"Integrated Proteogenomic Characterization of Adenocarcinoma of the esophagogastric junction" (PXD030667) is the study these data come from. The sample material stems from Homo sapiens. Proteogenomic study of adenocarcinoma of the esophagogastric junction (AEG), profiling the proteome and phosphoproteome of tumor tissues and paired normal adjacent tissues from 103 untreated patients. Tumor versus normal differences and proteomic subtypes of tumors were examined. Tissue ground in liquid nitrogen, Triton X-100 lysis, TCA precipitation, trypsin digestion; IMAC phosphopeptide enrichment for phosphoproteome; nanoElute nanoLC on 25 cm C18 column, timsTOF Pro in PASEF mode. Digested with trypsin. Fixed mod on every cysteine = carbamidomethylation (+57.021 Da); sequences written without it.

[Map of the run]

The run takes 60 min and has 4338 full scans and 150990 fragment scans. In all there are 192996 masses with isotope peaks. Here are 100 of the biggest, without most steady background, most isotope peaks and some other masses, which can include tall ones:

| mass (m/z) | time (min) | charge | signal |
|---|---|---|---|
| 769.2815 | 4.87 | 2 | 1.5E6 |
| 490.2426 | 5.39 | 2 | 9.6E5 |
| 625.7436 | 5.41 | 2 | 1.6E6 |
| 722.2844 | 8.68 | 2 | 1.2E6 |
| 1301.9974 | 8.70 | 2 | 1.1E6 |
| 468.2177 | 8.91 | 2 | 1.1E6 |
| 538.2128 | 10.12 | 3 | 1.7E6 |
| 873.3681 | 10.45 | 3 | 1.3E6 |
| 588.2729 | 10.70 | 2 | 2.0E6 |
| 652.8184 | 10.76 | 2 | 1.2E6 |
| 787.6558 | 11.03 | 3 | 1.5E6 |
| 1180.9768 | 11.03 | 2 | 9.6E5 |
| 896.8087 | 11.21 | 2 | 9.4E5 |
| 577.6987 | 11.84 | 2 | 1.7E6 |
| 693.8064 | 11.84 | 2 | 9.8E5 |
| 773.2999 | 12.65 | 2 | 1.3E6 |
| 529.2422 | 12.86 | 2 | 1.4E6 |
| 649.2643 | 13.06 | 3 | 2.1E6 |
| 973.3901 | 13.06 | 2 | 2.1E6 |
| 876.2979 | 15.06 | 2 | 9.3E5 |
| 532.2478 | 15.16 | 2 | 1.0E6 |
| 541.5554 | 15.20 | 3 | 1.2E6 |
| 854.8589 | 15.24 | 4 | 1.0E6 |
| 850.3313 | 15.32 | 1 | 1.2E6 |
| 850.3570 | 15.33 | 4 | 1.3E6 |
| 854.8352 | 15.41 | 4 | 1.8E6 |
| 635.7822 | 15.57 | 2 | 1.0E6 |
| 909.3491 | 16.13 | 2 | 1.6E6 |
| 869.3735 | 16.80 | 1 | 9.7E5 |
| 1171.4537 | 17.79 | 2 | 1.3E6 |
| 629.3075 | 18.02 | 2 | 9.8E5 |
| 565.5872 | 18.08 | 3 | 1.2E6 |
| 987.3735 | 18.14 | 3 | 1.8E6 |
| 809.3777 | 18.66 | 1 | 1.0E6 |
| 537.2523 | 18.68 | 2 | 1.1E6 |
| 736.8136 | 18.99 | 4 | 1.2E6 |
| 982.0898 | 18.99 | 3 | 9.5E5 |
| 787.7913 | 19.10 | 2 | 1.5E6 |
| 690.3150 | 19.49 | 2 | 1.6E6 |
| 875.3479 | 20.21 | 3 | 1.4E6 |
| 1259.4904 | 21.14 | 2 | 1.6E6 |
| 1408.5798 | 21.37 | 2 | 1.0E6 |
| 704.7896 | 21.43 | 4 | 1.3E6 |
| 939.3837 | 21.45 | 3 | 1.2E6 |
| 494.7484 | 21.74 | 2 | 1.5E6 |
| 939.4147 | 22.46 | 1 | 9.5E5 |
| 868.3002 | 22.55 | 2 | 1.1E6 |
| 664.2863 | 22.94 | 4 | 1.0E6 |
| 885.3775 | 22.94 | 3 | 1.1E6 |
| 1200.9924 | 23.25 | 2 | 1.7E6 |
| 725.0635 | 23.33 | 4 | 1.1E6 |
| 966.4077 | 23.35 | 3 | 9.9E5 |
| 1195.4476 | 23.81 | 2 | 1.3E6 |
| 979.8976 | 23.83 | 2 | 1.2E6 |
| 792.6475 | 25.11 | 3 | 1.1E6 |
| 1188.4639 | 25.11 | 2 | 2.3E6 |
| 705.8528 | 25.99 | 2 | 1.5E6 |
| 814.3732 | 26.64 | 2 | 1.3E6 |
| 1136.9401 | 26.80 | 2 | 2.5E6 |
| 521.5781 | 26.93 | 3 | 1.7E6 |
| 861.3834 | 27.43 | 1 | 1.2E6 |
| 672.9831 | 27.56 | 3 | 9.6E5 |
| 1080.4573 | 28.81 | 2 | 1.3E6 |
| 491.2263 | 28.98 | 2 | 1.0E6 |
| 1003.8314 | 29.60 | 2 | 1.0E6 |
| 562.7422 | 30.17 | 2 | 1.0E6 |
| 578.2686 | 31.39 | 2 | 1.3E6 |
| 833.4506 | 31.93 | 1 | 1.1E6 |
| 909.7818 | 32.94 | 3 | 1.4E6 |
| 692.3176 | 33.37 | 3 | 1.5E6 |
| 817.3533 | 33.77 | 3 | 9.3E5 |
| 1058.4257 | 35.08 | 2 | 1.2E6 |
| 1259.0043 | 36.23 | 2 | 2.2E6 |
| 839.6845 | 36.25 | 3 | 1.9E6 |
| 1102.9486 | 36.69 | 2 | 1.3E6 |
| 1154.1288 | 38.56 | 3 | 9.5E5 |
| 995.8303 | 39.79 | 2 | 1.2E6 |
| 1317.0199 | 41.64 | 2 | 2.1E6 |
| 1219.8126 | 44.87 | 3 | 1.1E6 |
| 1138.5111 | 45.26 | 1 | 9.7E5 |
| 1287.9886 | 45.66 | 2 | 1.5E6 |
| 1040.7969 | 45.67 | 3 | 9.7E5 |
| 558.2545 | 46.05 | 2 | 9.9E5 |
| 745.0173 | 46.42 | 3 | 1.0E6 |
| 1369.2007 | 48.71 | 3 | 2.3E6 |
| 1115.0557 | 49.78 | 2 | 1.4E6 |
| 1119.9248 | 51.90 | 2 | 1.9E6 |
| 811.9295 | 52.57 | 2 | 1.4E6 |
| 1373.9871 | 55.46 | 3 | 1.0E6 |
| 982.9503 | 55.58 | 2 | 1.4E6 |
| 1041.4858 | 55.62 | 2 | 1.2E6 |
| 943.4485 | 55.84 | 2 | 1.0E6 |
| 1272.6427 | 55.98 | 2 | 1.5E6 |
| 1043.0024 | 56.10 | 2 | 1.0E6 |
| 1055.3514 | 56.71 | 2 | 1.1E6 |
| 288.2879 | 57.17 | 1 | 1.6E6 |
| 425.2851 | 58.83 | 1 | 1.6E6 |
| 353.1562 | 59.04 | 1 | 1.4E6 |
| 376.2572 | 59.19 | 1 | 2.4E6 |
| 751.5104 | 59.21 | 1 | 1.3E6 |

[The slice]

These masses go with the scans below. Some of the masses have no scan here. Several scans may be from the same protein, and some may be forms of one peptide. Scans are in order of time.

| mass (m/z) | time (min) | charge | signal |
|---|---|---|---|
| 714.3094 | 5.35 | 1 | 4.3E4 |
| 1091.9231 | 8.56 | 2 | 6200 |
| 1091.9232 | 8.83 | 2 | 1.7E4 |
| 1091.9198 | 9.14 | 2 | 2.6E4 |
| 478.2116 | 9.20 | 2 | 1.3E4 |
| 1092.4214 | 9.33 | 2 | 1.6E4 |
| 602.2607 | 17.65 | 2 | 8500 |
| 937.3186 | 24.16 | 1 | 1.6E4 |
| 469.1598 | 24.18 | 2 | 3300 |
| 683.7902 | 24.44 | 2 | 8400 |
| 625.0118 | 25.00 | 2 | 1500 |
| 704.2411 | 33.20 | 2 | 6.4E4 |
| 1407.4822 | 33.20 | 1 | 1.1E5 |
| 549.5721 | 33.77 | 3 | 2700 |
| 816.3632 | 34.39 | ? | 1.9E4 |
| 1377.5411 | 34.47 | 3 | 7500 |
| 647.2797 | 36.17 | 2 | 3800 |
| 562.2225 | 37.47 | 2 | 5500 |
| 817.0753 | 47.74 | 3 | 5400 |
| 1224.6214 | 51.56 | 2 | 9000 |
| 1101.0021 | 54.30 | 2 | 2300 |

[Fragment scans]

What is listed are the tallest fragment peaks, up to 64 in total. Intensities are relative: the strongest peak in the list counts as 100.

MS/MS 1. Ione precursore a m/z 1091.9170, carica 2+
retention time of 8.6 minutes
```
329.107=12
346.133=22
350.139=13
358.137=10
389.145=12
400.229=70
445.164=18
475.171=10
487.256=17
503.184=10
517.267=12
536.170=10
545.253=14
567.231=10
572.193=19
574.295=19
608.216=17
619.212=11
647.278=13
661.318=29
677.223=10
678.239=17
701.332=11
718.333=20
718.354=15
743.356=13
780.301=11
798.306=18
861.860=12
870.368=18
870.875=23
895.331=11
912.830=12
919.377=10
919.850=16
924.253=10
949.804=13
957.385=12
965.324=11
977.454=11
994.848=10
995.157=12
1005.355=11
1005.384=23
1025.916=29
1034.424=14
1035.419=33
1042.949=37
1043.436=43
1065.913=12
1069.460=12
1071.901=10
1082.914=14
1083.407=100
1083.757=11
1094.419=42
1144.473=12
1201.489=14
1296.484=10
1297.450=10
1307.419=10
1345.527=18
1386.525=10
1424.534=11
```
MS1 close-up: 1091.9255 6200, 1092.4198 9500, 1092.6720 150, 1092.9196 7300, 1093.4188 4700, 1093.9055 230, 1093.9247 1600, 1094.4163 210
Marked peaks: 400.229 y4, 487.256 y5, 574.295 y6, 661.318 y7, 718.354 y8, 977.454 y11, 1144.473 y12, 1201.489 y13, 1345.527 y15, 919.377 y21++, 346.133 b4, 895.331 b11, 1307.419 b15, 701.332 y8-NH3, 780.301 y18-NH3++, 870.368 y21-H3PO4++, 329.107 b4-NH3, 677.223 b8-NH3, 965.324 b12-NH3, 1296.484 b16-H3PO4, 1424.534 b18-H3PO4, 1042.949 p-H3PO4++, 1082.914 p-H2O++, 1083.407 p-NH3++, 870.875 y21-H3PO4++ iso1
Assignment: SSGNSSSSGSGSGS(ph)TSAGSSSPGAR
Conf.: uncertain
Other candidates: SSGNSSSSGSGSGSTS(ph)AGSSSPGAR (outside chance); SSGNSSSSGSGSGST(ph)SAGSSSPGAR (outside chance); SSGNSSSSGSGSGSTSAGS(ph)SSPGAR (outside chance)
The peaks do not settle the modification site.

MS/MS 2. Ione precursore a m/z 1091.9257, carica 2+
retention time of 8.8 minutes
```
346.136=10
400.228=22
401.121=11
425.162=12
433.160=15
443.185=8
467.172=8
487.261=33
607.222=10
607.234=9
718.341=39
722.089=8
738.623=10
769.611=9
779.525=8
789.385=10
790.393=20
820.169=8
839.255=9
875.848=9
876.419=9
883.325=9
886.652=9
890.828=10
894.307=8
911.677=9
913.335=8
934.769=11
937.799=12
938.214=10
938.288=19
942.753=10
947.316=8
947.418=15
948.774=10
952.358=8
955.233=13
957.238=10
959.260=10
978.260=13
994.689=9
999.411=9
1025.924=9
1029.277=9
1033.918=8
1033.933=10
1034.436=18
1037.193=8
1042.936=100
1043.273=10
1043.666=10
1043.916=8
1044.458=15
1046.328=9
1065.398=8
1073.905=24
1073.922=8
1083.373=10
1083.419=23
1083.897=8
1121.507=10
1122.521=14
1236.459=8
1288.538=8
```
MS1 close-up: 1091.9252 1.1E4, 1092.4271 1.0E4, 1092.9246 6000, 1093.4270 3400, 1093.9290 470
Marked peaks: 400.228 y4, 487.261 y5, 718.341 y8, 789.385 y9, 876.419 y10, 1121.507 y13, 1288.538 y14, 875.848 y20++, 346.136 b4, 433.160 b5, 607.234 b7, 999.411 y24-H3PO4++, 1042.936 p-H3PO4++, 1083.419 p-NH3++, 1122.521 y13 iso1
Assignment: SSGNSSSSGSGS(ph)GSTSAGSSSPGAR
Conf.: outside chance
Other candidates: SSGNSSSSGS(ph)GSGSTSAGSSSPGAR (outside chance); SSGNSSSS(ph)GSGSGSTSAGSSSPGAR (outside chance); SSGNSSS(ph)SGSGSGSTSAGSSSPGAR (outside chance)
The peaks do not settle the modification site.

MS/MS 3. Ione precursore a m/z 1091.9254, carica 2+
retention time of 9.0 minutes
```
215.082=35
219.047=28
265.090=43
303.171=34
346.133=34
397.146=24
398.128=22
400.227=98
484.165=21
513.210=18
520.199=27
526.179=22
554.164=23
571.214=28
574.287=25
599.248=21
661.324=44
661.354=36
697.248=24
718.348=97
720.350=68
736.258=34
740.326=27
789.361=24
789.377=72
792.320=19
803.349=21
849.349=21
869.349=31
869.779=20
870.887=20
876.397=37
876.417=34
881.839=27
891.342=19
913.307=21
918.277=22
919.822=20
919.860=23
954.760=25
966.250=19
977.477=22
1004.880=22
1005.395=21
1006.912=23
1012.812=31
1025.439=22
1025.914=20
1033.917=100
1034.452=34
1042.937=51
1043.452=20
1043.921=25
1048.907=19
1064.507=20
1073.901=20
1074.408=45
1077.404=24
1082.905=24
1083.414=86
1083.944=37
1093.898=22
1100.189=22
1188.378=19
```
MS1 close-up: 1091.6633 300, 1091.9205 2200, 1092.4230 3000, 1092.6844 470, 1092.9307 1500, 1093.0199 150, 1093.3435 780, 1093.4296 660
Marked peaks: 303.171 y3, 400.227 y4, 574.287 y6, 661.324 y7, 718.348 y8, 789.377 y9, 876.417 y10, 977.477 y11, 1064.507 y12, 1004.880 y23++, 346.133 b4, 520.199 b6, 918.277 b10, 1188.378 b14-H2O, 1042.937 p-H3PO4++, 1082.905 p-H2O++, 1083.414 p-NH3++
Assignment: SSGNSSSS(ph)GSGSGSTSAGSSSPGAR
Conf.: outside chance
Other candidates: SSGNSSSSGS(ph)GSGSTSAGSSSPGAR (outside chance); SSGNSSS(ph)SGSGSGSTSAGSSSPGAR (outside chance); SSGNSSSSGSGS(ph)GSTSAGSSSPGAR (outside chance)
The peaks do not settle the modification site.

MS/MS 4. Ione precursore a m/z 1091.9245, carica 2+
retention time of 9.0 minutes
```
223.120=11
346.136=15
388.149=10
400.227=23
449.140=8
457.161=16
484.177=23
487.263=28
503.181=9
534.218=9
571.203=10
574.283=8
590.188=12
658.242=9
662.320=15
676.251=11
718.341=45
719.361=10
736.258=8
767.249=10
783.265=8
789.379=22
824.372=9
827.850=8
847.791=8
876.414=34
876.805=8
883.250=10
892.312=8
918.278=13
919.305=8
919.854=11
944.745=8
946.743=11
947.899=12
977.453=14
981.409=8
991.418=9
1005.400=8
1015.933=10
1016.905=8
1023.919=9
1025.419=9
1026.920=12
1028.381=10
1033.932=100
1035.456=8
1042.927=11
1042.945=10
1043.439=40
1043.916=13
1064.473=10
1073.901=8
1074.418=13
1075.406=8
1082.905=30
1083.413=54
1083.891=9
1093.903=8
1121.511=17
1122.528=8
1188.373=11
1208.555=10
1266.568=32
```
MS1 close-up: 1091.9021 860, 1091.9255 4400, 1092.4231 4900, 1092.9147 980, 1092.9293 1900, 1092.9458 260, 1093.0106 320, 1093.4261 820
Marked peaks: 400.227 y4, 487.263 y5, 574.283 y6, 718.341 y8, 789.379 y9, 876.414 y10, 977.453 y11, 1064.473 y12, 1121.511 y13, 1208.555 y14, 346.136 b4, 918.278 b10, 503.181 b6-NH3, 676.251 b8-H3PO4, 1188.373 b14-H2O, 1042.945 p-H3PO4++, 1082.905 p-H2O++, 1083.413 p-NH3++
Assignment: SSGNSSSS(ph)GSGSGSTSAGSSSPGAR
Conf.: outside chance
Other candidates: SSGNSSS(ph)SGSGSGSTSAGSSSPGAR (outside chance); SSGNSSSSGS(ph)GSGSTSAGSSSPGAR (outside chance); SSGNSS(ph)SSGSGSGSTSAGSSSPGAR (outside chance)
The peaks do not settle the modification site.

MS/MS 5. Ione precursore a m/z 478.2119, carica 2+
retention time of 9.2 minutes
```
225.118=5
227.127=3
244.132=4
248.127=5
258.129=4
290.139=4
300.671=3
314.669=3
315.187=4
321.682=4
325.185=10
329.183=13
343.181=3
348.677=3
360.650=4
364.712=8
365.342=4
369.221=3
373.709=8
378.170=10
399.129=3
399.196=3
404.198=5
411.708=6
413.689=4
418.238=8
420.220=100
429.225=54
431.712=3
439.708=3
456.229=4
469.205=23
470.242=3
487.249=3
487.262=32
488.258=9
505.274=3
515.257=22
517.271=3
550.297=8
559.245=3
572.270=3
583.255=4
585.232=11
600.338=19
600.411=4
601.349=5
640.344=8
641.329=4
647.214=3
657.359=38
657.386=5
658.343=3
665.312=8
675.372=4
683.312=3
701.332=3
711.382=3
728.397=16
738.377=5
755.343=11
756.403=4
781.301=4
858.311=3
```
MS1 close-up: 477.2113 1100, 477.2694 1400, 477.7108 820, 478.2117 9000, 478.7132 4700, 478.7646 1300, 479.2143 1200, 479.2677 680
Marked peaks: 290.139 y2, 418.238 y3, 585.232 y4, 755.343 y6, 378.170 y6++, 413.689 y7++, 781.301 b7, 487.262 y4-H3PO4, 244.132 y4-H3PO4++, 600.338 y5-H3PO4, 300.671 y5-H3PO4++, 657.359 y6-H3PO4, 329.183 y6-H3PO4++, 728.397 y7-H3PO4, 429.225 p-H3PO4++, 469.205 p-H2O++
Assignment: EAGIS(ph)KDR
Conf.: secure

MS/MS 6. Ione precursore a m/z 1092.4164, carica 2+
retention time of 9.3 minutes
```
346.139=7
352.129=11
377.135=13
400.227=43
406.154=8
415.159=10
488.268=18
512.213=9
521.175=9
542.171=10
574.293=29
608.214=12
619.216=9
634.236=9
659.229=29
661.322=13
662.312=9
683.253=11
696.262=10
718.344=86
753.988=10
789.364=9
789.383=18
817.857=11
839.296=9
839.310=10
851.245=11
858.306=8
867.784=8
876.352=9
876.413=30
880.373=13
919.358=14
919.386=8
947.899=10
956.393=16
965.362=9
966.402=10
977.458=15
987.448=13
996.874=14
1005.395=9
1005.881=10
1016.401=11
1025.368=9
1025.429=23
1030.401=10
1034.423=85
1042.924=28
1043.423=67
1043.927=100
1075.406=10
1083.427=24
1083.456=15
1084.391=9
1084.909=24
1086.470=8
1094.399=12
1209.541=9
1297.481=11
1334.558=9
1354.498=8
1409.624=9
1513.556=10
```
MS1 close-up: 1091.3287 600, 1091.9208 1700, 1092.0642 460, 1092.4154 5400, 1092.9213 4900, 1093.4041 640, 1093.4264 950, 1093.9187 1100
Marked peaks: 400.227 y4, 574.293 y6, 661.322 y7, 718.344 y8, 789.383 y9, 876.413 y10, 977.458 y11, 1409.624 y17, 919.358 y21++, 346.139 b4, 415.159 b5-H2O, 1042.924 p-H3PO4++, 1043.423 p-H3PO4++ iso1, 1043.927 p-H3PO4++ iso2
Assignment: SSGNSSSS(ph)GSGSGSTSAGSSSPGAR picked at isotope +1
Conf.: outside chance
Other candidates: SSGNSSS(ph)SGSGSGSTSAGSSSPGAR picked at isotope +1 (outside chance); SSGNSS(ph)SSGSGSGSTSAGSSSPGAR picked at isotope +1 (outside chance); SSGNS(ph)SSSGSGSGSTSAGSSSPGAR picked at isotope +1 (outside chance)
The peaks do not settle the modification site.

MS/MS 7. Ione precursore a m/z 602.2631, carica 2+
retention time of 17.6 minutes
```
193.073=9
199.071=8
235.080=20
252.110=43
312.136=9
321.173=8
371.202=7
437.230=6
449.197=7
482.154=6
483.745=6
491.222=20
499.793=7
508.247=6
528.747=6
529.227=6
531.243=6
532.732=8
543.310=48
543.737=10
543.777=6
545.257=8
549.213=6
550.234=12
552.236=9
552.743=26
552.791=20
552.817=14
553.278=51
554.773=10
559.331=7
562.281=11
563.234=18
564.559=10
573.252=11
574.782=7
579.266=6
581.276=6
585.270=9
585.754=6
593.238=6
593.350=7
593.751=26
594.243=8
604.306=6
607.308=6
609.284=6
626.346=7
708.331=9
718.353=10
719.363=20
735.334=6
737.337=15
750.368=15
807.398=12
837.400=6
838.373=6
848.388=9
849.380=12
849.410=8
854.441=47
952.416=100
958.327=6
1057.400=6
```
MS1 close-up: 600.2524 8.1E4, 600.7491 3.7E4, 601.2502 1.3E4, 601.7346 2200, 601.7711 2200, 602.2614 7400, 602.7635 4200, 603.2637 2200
Marked peaks: 543.310 y5, 952.416 y8, 252.110 b2, 1057.400 b9, 626.346 y6-H3PO4, 854.441 y8-H3PO4, 235.080 b2-NH3, 563.234 b5-H3PO4, 321.173 a3, 553.278 p-H3PO4++, 593.751 p-NH3++
Assignment: NHPMT(ph)PEAVK
Conf.: probable

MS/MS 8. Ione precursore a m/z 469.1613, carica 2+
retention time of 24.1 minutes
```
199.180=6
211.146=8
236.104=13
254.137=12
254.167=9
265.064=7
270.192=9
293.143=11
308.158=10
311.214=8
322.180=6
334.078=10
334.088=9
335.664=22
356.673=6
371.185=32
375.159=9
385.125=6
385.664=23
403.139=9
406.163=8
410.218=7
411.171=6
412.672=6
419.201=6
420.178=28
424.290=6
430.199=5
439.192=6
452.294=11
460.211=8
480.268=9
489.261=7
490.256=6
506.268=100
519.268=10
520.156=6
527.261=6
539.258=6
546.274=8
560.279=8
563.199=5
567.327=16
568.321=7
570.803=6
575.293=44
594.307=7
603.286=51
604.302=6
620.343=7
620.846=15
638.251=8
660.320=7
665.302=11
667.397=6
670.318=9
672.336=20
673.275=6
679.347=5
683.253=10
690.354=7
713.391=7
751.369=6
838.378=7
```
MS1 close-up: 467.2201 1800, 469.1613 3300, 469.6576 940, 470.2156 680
Marked peaks: 506.268 y4, 673.275 y5, 385.664 y6++, 575.293 y5-H3PO4, 672.336 y6-H3PO4, 334.078 b3-H3PO4, 420.178 p-H3PO4++
Assignment: S(ph)PS(ph)PSFR
Conf.: probable

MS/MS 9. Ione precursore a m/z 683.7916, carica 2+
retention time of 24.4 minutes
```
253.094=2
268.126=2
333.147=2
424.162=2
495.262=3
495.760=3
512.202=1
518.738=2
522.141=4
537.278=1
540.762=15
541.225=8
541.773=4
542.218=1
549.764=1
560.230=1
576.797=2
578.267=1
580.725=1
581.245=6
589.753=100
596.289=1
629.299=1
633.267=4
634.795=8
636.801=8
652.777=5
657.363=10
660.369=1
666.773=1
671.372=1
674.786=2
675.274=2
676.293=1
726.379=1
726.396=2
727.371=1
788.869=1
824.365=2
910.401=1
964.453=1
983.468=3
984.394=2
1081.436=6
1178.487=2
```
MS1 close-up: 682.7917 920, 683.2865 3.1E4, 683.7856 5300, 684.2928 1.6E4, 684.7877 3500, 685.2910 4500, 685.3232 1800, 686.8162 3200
Marked peaks: 657.363 y6, 824.365 y7, 984.394 y8, 1081.436 y9, 541.225 y9++, 1178.487 y10, 589.753 y10++, 633.267 y11++, 726.396 y7-H3PO4, 983.468 y9-H3PO4, 540.762 y10-H3PO4++, 581.245 y10-NH3++, 268.126 b3-H2O, 634.795 p-H3PO4++, 674.786 p-H2O++, 675.274 p-NH3++, 522.141 int(PPCS(ph))
Assignment: TSPPCS(ph)PANLSR
Conf.: secure

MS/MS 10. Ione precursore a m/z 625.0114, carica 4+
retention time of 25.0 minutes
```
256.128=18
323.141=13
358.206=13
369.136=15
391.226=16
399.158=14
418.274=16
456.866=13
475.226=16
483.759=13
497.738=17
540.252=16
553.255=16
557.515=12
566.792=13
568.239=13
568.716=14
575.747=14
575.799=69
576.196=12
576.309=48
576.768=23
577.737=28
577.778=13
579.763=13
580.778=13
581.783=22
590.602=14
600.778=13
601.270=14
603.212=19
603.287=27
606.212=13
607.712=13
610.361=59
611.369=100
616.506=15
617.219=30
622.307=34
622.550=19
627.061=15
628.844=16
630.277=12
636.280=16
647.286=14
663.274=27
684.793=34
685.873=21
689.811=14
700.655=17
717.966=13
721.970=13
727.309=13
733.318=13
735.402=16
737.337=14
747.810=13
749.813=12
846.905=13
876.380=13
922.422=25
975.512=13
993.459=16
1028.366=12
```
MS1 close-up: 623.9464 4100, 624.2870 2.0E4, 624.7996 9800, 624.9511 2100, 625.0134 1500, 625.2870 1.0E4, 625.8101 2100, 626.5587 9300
Marked peaks: 475.226 y4, 603.287 y5, 636.280 y10++, 684.793 y11++, 456.866 y11+++, 747.810 y13-H3PO4++, 876.380 y16-H3PO4++
Assignment: GDQPLHSGLGS(ph)PHCFSHQNGER
Conf.: favoured
Other candidates: GDQPLHSGLGSPHCFS(ph)HQNGER (outside chance); GDQPLHS(ph)GLGSPHCFSHQNGER (outside chance)
The peaks do not settle the modification site.

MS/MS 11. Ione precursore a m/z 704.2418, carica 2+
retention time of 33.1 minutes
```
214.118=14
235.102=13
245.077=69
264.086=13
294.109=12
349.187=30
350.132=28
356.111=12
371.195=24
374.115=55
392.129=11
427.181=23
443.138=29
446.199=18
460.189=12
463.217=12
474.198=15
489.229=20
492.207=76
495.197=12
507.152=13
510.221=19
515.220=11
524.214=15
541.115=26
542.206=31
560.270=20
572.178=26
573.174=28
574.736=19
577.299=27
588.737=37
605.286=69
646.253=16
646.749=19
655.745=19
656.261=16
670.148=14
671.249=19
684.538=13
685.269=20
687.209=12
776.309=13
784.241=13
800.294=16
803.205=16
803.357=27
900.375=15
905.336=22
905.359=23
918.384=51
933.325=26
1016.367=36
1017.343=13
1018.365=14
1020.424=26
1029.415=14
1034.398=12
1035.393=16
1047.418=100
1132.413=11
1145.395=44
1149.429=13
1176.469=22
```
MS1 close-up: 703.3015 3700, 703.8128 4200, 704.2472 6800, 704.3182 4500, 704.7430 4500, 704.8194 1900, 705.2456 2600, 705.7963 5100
Marked peaks: 392.129 y3, 507.152 y4, 803.205 y6, 214.118 b3, 492.207 b5, 605.286 b6, 1016.367 b9, 1145.395 b10, 245.077 y2-H2O, 374.115 y3-H2O, 933.325 y8-H3PO4, 474.198 b5-H2O, 803.357 b8-H3PO4, 918.384 b9-H3PO4, 1047.418 b10-H3PO4, 1176.469 b11-H3PO4, 577.299 a6, 350.132 int(AYD), 463.217 int(AYDI), 541.115 int(S(ph)EDE)
Assignment: AAAYDIS(ph)EDEED
Conf.: secure

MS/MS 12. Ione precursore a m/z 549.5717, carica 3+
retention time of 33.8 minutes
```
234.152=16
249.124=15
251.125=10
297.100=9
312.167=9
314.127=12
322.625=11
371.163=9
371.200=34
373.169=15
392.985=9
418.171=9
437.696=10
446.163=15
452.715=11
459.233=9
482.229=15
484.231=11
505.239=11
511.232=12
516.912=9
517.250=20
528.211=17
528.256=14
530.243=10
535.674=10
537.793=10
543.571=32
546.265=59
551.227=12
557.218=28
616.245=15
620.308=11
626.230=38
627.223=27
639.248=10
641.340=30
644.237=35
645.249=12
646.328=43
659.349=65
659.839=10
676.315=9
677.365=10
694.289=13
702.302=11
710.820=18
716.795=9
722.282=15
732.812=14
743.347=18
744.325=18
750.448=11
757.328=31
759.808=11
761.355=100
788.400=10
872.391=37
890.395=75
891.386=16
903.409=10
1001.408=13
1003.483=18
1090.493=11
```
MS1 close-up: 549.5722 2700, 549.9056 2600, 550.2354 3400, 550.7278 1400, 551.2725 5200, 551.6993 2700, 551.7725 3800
Marked peaks: 371.200 y3, 646.328 y5, 761.355 y6, 890.395 y7, 1003.483 y8, 676.315 y11++, 759.808 y12++, 557.218 b4, 644.237 b5, 322.625 b5++, 757.328 b6, 1001.408 b8, 482.229 y4-NH3, 743.347 y6-H2O, 744.325 y6-NH3, 872.391 y7-H2O, 710.820 y12-H3PO4++, 312.167 b3-H3PO4, 459.233 b4-H3PO4, 546.265 b5-H3PO4, 626.230 b5-H2O, 627.223 b5-NH3, 659.349 b6-H3PO4, 788.400 b7-H3PO4, 903.409 b8-H3PO4, 616.245 a5, 516.912 p-H3PO4+++, 543.571 p-H2O+++
Assignment: KS(ph)NFSLEDFQHSK
Conf.: secure

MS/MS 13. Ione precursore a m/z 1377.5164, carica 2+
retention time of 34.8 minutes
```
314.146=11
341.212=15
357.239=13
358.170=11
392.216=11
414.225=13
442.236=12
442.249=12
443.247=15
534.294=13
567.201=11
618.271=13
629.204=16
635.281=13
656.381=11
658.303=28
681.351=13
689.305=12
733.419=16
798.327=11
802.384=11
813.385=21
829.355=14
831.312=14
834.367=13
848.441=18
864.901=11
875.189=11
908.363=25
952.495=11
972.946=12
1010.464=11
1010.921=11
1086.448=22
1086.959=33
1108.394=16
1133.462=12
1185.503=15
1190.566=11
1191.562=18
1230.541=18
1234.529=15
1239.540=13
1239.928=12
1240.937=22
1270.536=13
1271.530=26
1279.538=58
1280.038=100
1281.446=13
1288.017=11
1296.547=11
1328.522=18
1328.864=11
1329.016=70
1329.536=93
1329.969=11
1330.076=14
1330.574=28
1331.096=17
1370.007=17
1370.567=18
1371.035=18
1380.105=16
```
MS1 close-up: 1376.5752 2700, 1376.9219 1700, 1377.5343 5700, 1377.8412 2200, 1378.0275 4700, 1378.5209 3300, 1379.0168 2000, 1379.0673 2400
Marked peaks: none made
Assignment: no confident match

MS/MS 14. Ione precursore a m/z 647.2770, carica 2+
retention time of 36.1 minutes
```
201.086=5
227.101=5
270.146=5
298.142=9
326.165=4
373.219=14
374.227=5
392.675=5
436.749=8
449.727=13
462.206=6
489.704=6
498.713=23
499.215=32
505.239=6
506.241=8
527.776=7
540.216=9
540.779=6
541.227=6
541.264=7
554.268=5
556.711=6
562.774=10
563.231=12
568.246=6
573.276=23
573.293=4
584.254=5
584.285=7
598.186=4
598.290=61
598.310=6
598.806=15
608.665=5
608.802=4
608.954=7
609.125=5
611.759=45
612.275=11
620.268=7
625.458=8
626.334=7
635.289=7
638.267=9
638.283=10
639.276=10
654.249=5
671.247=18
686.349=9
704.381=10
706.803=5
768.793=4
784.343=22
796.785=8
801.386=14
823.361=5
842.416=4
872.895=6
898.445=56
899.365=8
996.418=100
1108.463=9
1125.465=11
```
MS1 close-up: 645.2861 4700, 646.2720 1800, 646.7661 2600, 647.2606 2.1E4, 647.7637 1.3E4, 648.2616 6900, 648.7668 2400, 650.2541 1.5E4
Marked peaks: 373.219 y3, 540.216 y4, 671.247 y5, 784.343 y6, 392.675 y6++, 899.365 y7, 996.418 y8, 498.713 y8++, 1125.465 y9, 563.231 y9++, 611.759 y10++, 298.142 b3, 573.276 y5-H3PO4, 801.386 y7-H3PO4, 898.445 y8-H3PO4, 449.727 y8-H3PO4++, 489.704 y8-H2O++, 562.774 y10-H3PO4++, 823.361 b8-H3PO4, 270.146 a3, 598.290 p-H3PO4++, 638.283 p-H2O++, 227.101 int(PE)
Assignment: APEPDLMS(ph)PTR
Conf.: secure

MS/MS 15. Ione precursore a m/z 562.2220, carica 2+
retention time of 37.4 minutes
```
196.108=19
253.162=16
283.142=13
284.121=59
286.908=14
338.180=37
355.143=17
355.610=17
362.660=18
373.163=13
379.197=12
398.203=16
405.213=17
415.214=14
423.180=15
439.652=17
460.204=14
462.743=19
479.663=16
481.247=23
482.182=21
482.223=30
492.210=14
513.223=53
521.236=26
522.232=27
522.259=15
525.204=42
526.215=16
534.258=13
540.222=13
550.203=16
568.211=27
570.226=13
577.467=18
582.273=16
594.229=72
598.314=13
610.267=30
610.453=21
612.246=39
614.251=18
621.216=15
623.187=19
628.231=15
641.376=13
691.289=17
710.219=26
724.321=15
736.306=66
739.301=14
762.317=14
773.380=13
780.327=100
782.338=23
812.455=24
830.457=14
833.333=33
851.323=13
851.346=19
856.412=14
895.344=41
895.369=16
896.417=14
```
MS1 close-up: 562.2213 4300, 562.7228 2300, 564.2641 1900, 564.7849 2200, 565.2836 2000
Marked peaks: 623.187 b5, 710.219 b6, 525.204 b5-H3PO4, 612.246 b6-H3PO4, 780.327 b8-H3PO4
Assignment: TS(ph)PPCSPANL
Conf.: uncertain
Other candidates: TSPPCS(ph)PANL (outside chance); T(ph)SPPCSPANL (outside chance)
The peaks do not settle the modification site.

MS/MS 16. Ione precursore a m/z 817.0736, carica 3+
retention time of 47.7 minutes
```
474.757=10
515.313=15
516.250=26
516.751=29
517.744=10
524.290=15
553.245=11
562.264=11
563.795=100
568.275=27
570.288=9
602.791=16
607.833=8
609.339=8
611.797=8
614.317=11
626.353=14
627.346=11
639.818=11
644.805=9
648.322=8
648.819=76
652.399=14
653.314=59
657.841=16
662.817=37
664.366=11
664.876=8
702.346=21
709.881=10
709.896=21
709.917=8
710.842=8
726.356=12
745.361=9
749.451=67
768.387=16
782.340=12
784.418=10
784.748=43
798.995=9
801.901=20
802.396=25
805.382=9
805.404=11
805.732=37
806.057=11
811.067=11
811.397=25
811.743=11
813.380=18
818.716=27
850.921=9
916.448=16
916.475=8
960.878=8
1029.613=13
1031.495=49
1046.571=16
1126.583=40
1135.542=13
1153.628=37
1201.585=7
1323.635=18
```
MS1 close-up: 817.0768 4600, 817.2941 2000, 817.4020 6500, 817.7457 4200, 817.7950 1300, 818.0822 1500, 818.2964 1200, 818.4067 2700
Marked peaks: 652.399 y6, 749.451 y7, 916.448 y8, 1126.583 y10, 563.795 y10++, 614.317 y11++, 657.841 y12++, 726.356 b7, 813.380 b8, 1135.542 b11, 568.275 b11++, 611.797 b12++, 1323.635 b13, 710.842 b14++, 648.819 y12-H2O++, 602.791 b12-H2O++, 653.314 b13-H2O++, 801.901 b16-H3PO4++, 784.418 p-H3PO4+++, 811.067 p-H2O+++, 811.397 p-NH3+++, 802.396 b16-H3PO4++ iso1
Assignment: LSPFHGSSPPQSTPLS(ph)PPPLTPK
Conf.: probable

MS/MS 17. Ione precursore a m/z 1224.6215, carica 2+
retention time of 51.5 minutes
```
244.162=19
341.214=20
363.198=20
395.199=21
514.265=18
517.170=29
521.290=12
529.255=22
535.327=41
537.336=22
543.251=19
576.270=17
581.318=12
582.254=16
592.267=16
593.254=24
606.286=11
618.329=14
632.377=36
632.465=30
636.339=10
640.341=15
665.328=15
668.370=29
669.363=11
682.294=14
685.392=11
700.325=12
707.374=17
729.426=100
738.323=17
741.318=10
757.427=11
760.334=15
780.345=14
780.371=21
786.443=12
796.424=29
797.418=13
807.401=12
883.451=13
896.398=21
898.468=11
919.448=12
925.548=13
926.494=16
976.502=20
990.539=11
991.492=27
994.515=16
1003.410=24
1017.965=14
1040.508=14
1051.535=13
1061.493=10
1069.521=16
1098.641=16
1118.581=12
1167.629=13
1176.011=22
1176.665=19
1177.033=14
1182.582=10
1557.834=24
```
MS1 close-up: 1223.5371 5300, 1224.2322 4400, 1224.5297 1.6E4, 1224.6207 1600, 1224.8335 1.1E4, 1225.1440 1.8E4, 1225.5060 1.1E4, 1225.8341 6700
Marked peaks: 244.162 y2, 341.214 y3, 535.327 y5, 632.377 y6, 729.426 y7, 925.548 y9, 990.539 y20++, 668.370 b7-H3PO4, 796.424 b8-H3PO4, 1069.521 b11-H3PO4, 1182.582 b12-H3PO4
Assignment: T(ph)LSSPSLQTDGIAATPVPPPPPPK
Conf.: uncertain
Other candidates: TLSS(ph)PSLQTDGIAATPVPPPPPPK (outside chance); TLSSPSLQTDGIAAT(ph)PVPPPPPPK (outside chance); TLS(ph)SPSLQTDGIAATPVPPPPPPK (outside chance)
The peaks do not settle the modification site.

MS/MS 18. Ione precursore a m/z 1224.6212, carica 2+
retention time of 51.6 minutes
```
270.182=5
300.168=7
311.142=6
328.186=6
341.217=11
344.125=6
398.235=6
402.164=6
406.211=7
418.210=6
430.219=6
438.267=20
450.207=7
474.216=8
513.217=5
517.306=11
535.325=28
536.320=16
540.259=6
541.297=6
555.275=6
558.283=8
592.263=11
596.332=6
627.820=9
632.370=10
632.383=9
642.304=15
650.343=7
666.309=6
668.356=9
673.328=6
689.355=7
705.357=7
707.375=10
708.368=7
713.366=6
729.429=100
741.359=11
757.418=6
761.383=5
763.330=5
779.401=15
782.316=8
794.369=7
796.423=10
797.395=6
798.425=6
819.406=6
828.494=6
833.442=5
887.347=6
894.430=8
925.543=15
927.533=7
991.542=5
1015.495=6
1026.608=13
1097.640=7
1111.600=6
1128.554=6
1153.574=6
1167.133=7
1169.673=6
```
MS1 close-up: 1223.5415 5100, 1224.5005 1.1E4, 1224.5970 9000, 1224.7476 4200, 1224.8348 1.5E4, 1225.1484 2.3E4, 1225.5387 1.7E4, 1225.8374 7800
Marked peaks: 341.217 y3, 438.267 y4, 535.325 y5, 632.383 y6, 729.429 y7, 828.494 y8, 925.543 y9, 1026.608 y10, 1097.640 y11, 833.442 y17-NH3++, 555.275 b6-H3PO4, 668.356 b7-H3PO4, 796.423 b8-H3PO4, 402.164 int(QTDG)
Assignment: TLSS(ph)PSLQTDGIAATPVPPPPPPK
Conf.: uncertain
Other candidates: T(ph)LSSPSLQTDGIAATPVPPPPPPK (outside chance); TLSSPS(ph)LQTDGIAATPVPPPPPPK (outside chance); TLS(ph)SPSLQTDGIAATPVPPPPPPK (outside chance)
The peaks do not settle the modification site.

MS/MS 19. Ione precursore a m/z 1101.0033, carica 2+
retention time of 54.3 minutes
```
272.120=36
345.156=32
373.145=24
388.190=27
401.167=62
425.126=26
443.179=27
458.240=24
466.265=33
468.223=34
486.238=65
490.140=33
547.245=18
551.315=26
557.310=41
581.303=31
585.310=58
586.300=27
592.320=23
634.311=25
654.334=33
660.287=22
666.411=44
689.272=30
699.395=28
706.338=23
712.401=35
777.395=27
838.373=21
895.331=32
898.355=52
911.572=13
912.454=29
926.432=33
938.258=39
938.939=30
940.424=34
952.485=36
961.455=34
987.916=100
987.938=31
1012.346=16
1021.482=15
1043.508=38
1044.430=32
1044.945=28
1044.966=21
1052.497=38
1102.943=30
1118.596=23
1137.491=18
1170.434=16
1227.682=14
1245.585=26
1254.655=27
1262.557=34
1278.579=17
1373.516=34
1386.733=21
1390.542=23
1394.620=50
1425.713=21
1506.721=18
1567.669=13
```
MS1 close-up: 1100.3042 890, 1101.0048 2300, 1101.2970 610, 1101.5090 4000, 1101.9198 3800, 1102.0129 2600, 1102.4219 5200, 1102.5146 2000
Marked peaks: 706.338 y6, 1021.482 y9, 1390.542 y12, 987.916 y18++, 712.401 b7, 1373.516 y12-NH3, 938.939 y18-H3PO4++
Assignment: ILPGSMIVS(ph)SDDTVDSTIDR
Conf.: uncertain
Other candidates: ILPGSMIVSS(ph)DDTVDSTIDR (outside chance)
The peaks do not settle the modification site.

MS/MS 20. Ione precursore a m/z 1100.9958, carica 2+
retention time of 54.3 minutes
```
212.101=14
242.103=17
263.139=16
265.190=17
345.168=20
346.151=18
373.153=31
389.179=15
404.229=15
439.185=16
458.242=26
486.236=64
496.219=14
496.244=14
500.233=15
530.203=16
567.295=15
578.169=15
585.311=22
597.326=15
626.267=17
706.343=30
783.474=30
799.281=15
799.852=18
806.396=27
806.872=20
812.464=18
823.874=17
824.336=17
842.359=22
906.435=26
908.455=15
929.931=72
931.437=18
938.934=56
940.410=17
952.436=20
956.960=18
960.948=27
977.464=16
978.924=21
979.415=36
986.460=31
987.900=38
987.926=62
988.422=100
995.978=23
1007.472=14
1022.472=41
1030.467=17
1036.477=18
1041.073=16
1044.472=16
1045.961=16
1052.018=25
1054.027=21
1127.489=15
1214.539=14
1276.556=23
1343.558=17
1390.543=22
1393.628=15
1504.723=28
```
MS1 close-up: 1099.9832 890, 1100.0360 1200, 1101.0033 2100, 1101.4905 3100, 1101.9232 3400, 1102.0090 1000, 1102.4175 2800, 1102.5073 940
Marked peaks: 706.343 y6, 1390.543 y12, 987.926 y18++, 1044.472 y19++, 1504.723 y14-H3PO4, 938.934 y18-H3PO4++, 978.924 y18-H2O++, 979.415 y18-NH3++, 1052.018 p-H3PO4++, 373.153 int(PGSM), 585.311 int(PGSMIV), 988.422 y18++ iso1
Assignment: ILPGSMIVS(ph)SDDTVDSTIDR
Conf.: uncertain
Other candidates: ILPGSMIVSSDDT(ph)VDSTIDR (outside chance); ILPGSMIVSS(ph)DDTVDSTIDR (outside chance)
The peaks do not settle the modification site.

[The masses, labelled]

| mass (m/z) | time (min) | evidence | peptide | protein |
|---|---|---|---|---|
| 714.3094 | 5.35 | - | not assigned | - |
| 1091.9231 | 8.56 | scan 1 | SSGNSSSSGSGSGS(ph)TSAGSSSPGAR (site uncertain) | ASPH |
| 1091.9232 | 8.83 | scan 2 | SSGNSSSSGSGS(ph)GSTSAGSSSPGAR (only a guess) | ASPH, if the peptide is right |
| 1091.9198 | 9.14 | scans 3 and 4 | SSGNSSSS(ph)GSGSGSTSAGSSSPGAR (only a guess) | ASPH, if the peptide is right |
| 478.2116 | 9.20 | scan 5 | EAGIS(ph)KDR | TALDO1 |
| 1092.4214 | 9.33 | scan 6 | SSGNSSSS(ph)GSGSGSTSAGSSSPGAR picked at isotope +1 (only a guess) | ASPH, if the peptide is right |
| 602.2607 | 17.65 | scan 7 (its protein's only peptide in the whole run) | NHPMT(ph)PEAVK | HSD17B4 (rests on one peptide) |
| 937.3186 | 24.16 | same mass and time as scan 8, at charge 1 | S(ph)PS(ph)PSFR | PCYT1A |
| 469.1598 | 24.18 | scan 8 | S(ph)PS(ph)PSFR | PCYT1A |
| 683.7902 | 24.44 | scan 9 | TSPPCS(ph)PANLSR | PCYT1A |
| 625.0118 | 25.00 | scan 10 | GDQPLHSGLGS(ph)PHCFSHQNGER (site uncertain) | CPEB4 |
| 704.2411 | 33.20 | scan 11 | AAAYDIS(ph)EDEED | PCYT1A |
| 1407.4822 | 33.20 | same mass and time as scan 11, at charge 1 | AAAYDIS(ph)EDEED | PCYT1A |
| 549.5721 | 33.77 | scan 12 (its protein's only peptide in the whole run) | KS(ph)NFSLEDFQHSK | HSD17B7 (rests on one peptide) |
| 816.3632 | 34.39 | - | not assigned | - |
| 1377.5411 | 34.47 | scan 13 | not assigned | - |
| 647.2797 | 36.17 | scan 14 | APEPDLMS(ph)PTR | DOCK5 |
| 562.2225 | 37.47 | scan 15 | TS(ph)PPCSPANL (only a guess) | PCYT1A, if the peptide is right |
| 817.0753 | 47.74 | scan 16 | LSPFHGSSPPQSTPLS(ph)PPPLTPK | DOCK5 |
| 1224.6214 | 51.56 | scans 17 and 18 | T(ph)LSSPSLQTDGIAATPVPPPPPPK (site uncertain) | DOCK5 |
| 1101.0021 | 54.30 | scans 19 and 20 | ILPGSMIVS(ph)SDDTVDSTIDR (site uncertain) | DBR1 |

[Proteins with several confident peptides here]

- Scans 8, 9 and 11: 3 peptides of Choline-phosphate cytidylyltransferase A (PCYT1A, P49585). These scans cover residues 329-335, 342-353 and 356-367 of its 367 residues. Scan 15 may belong here too.
- Scans 14, 16, 17 and 18: 3 peptides of Dedicator of cytokinesis protein 5 (DOCK5, Q9H7D0). These scans cover residues 1749-1759, 1774-1796 and 1800-1823 of its 1870 residues.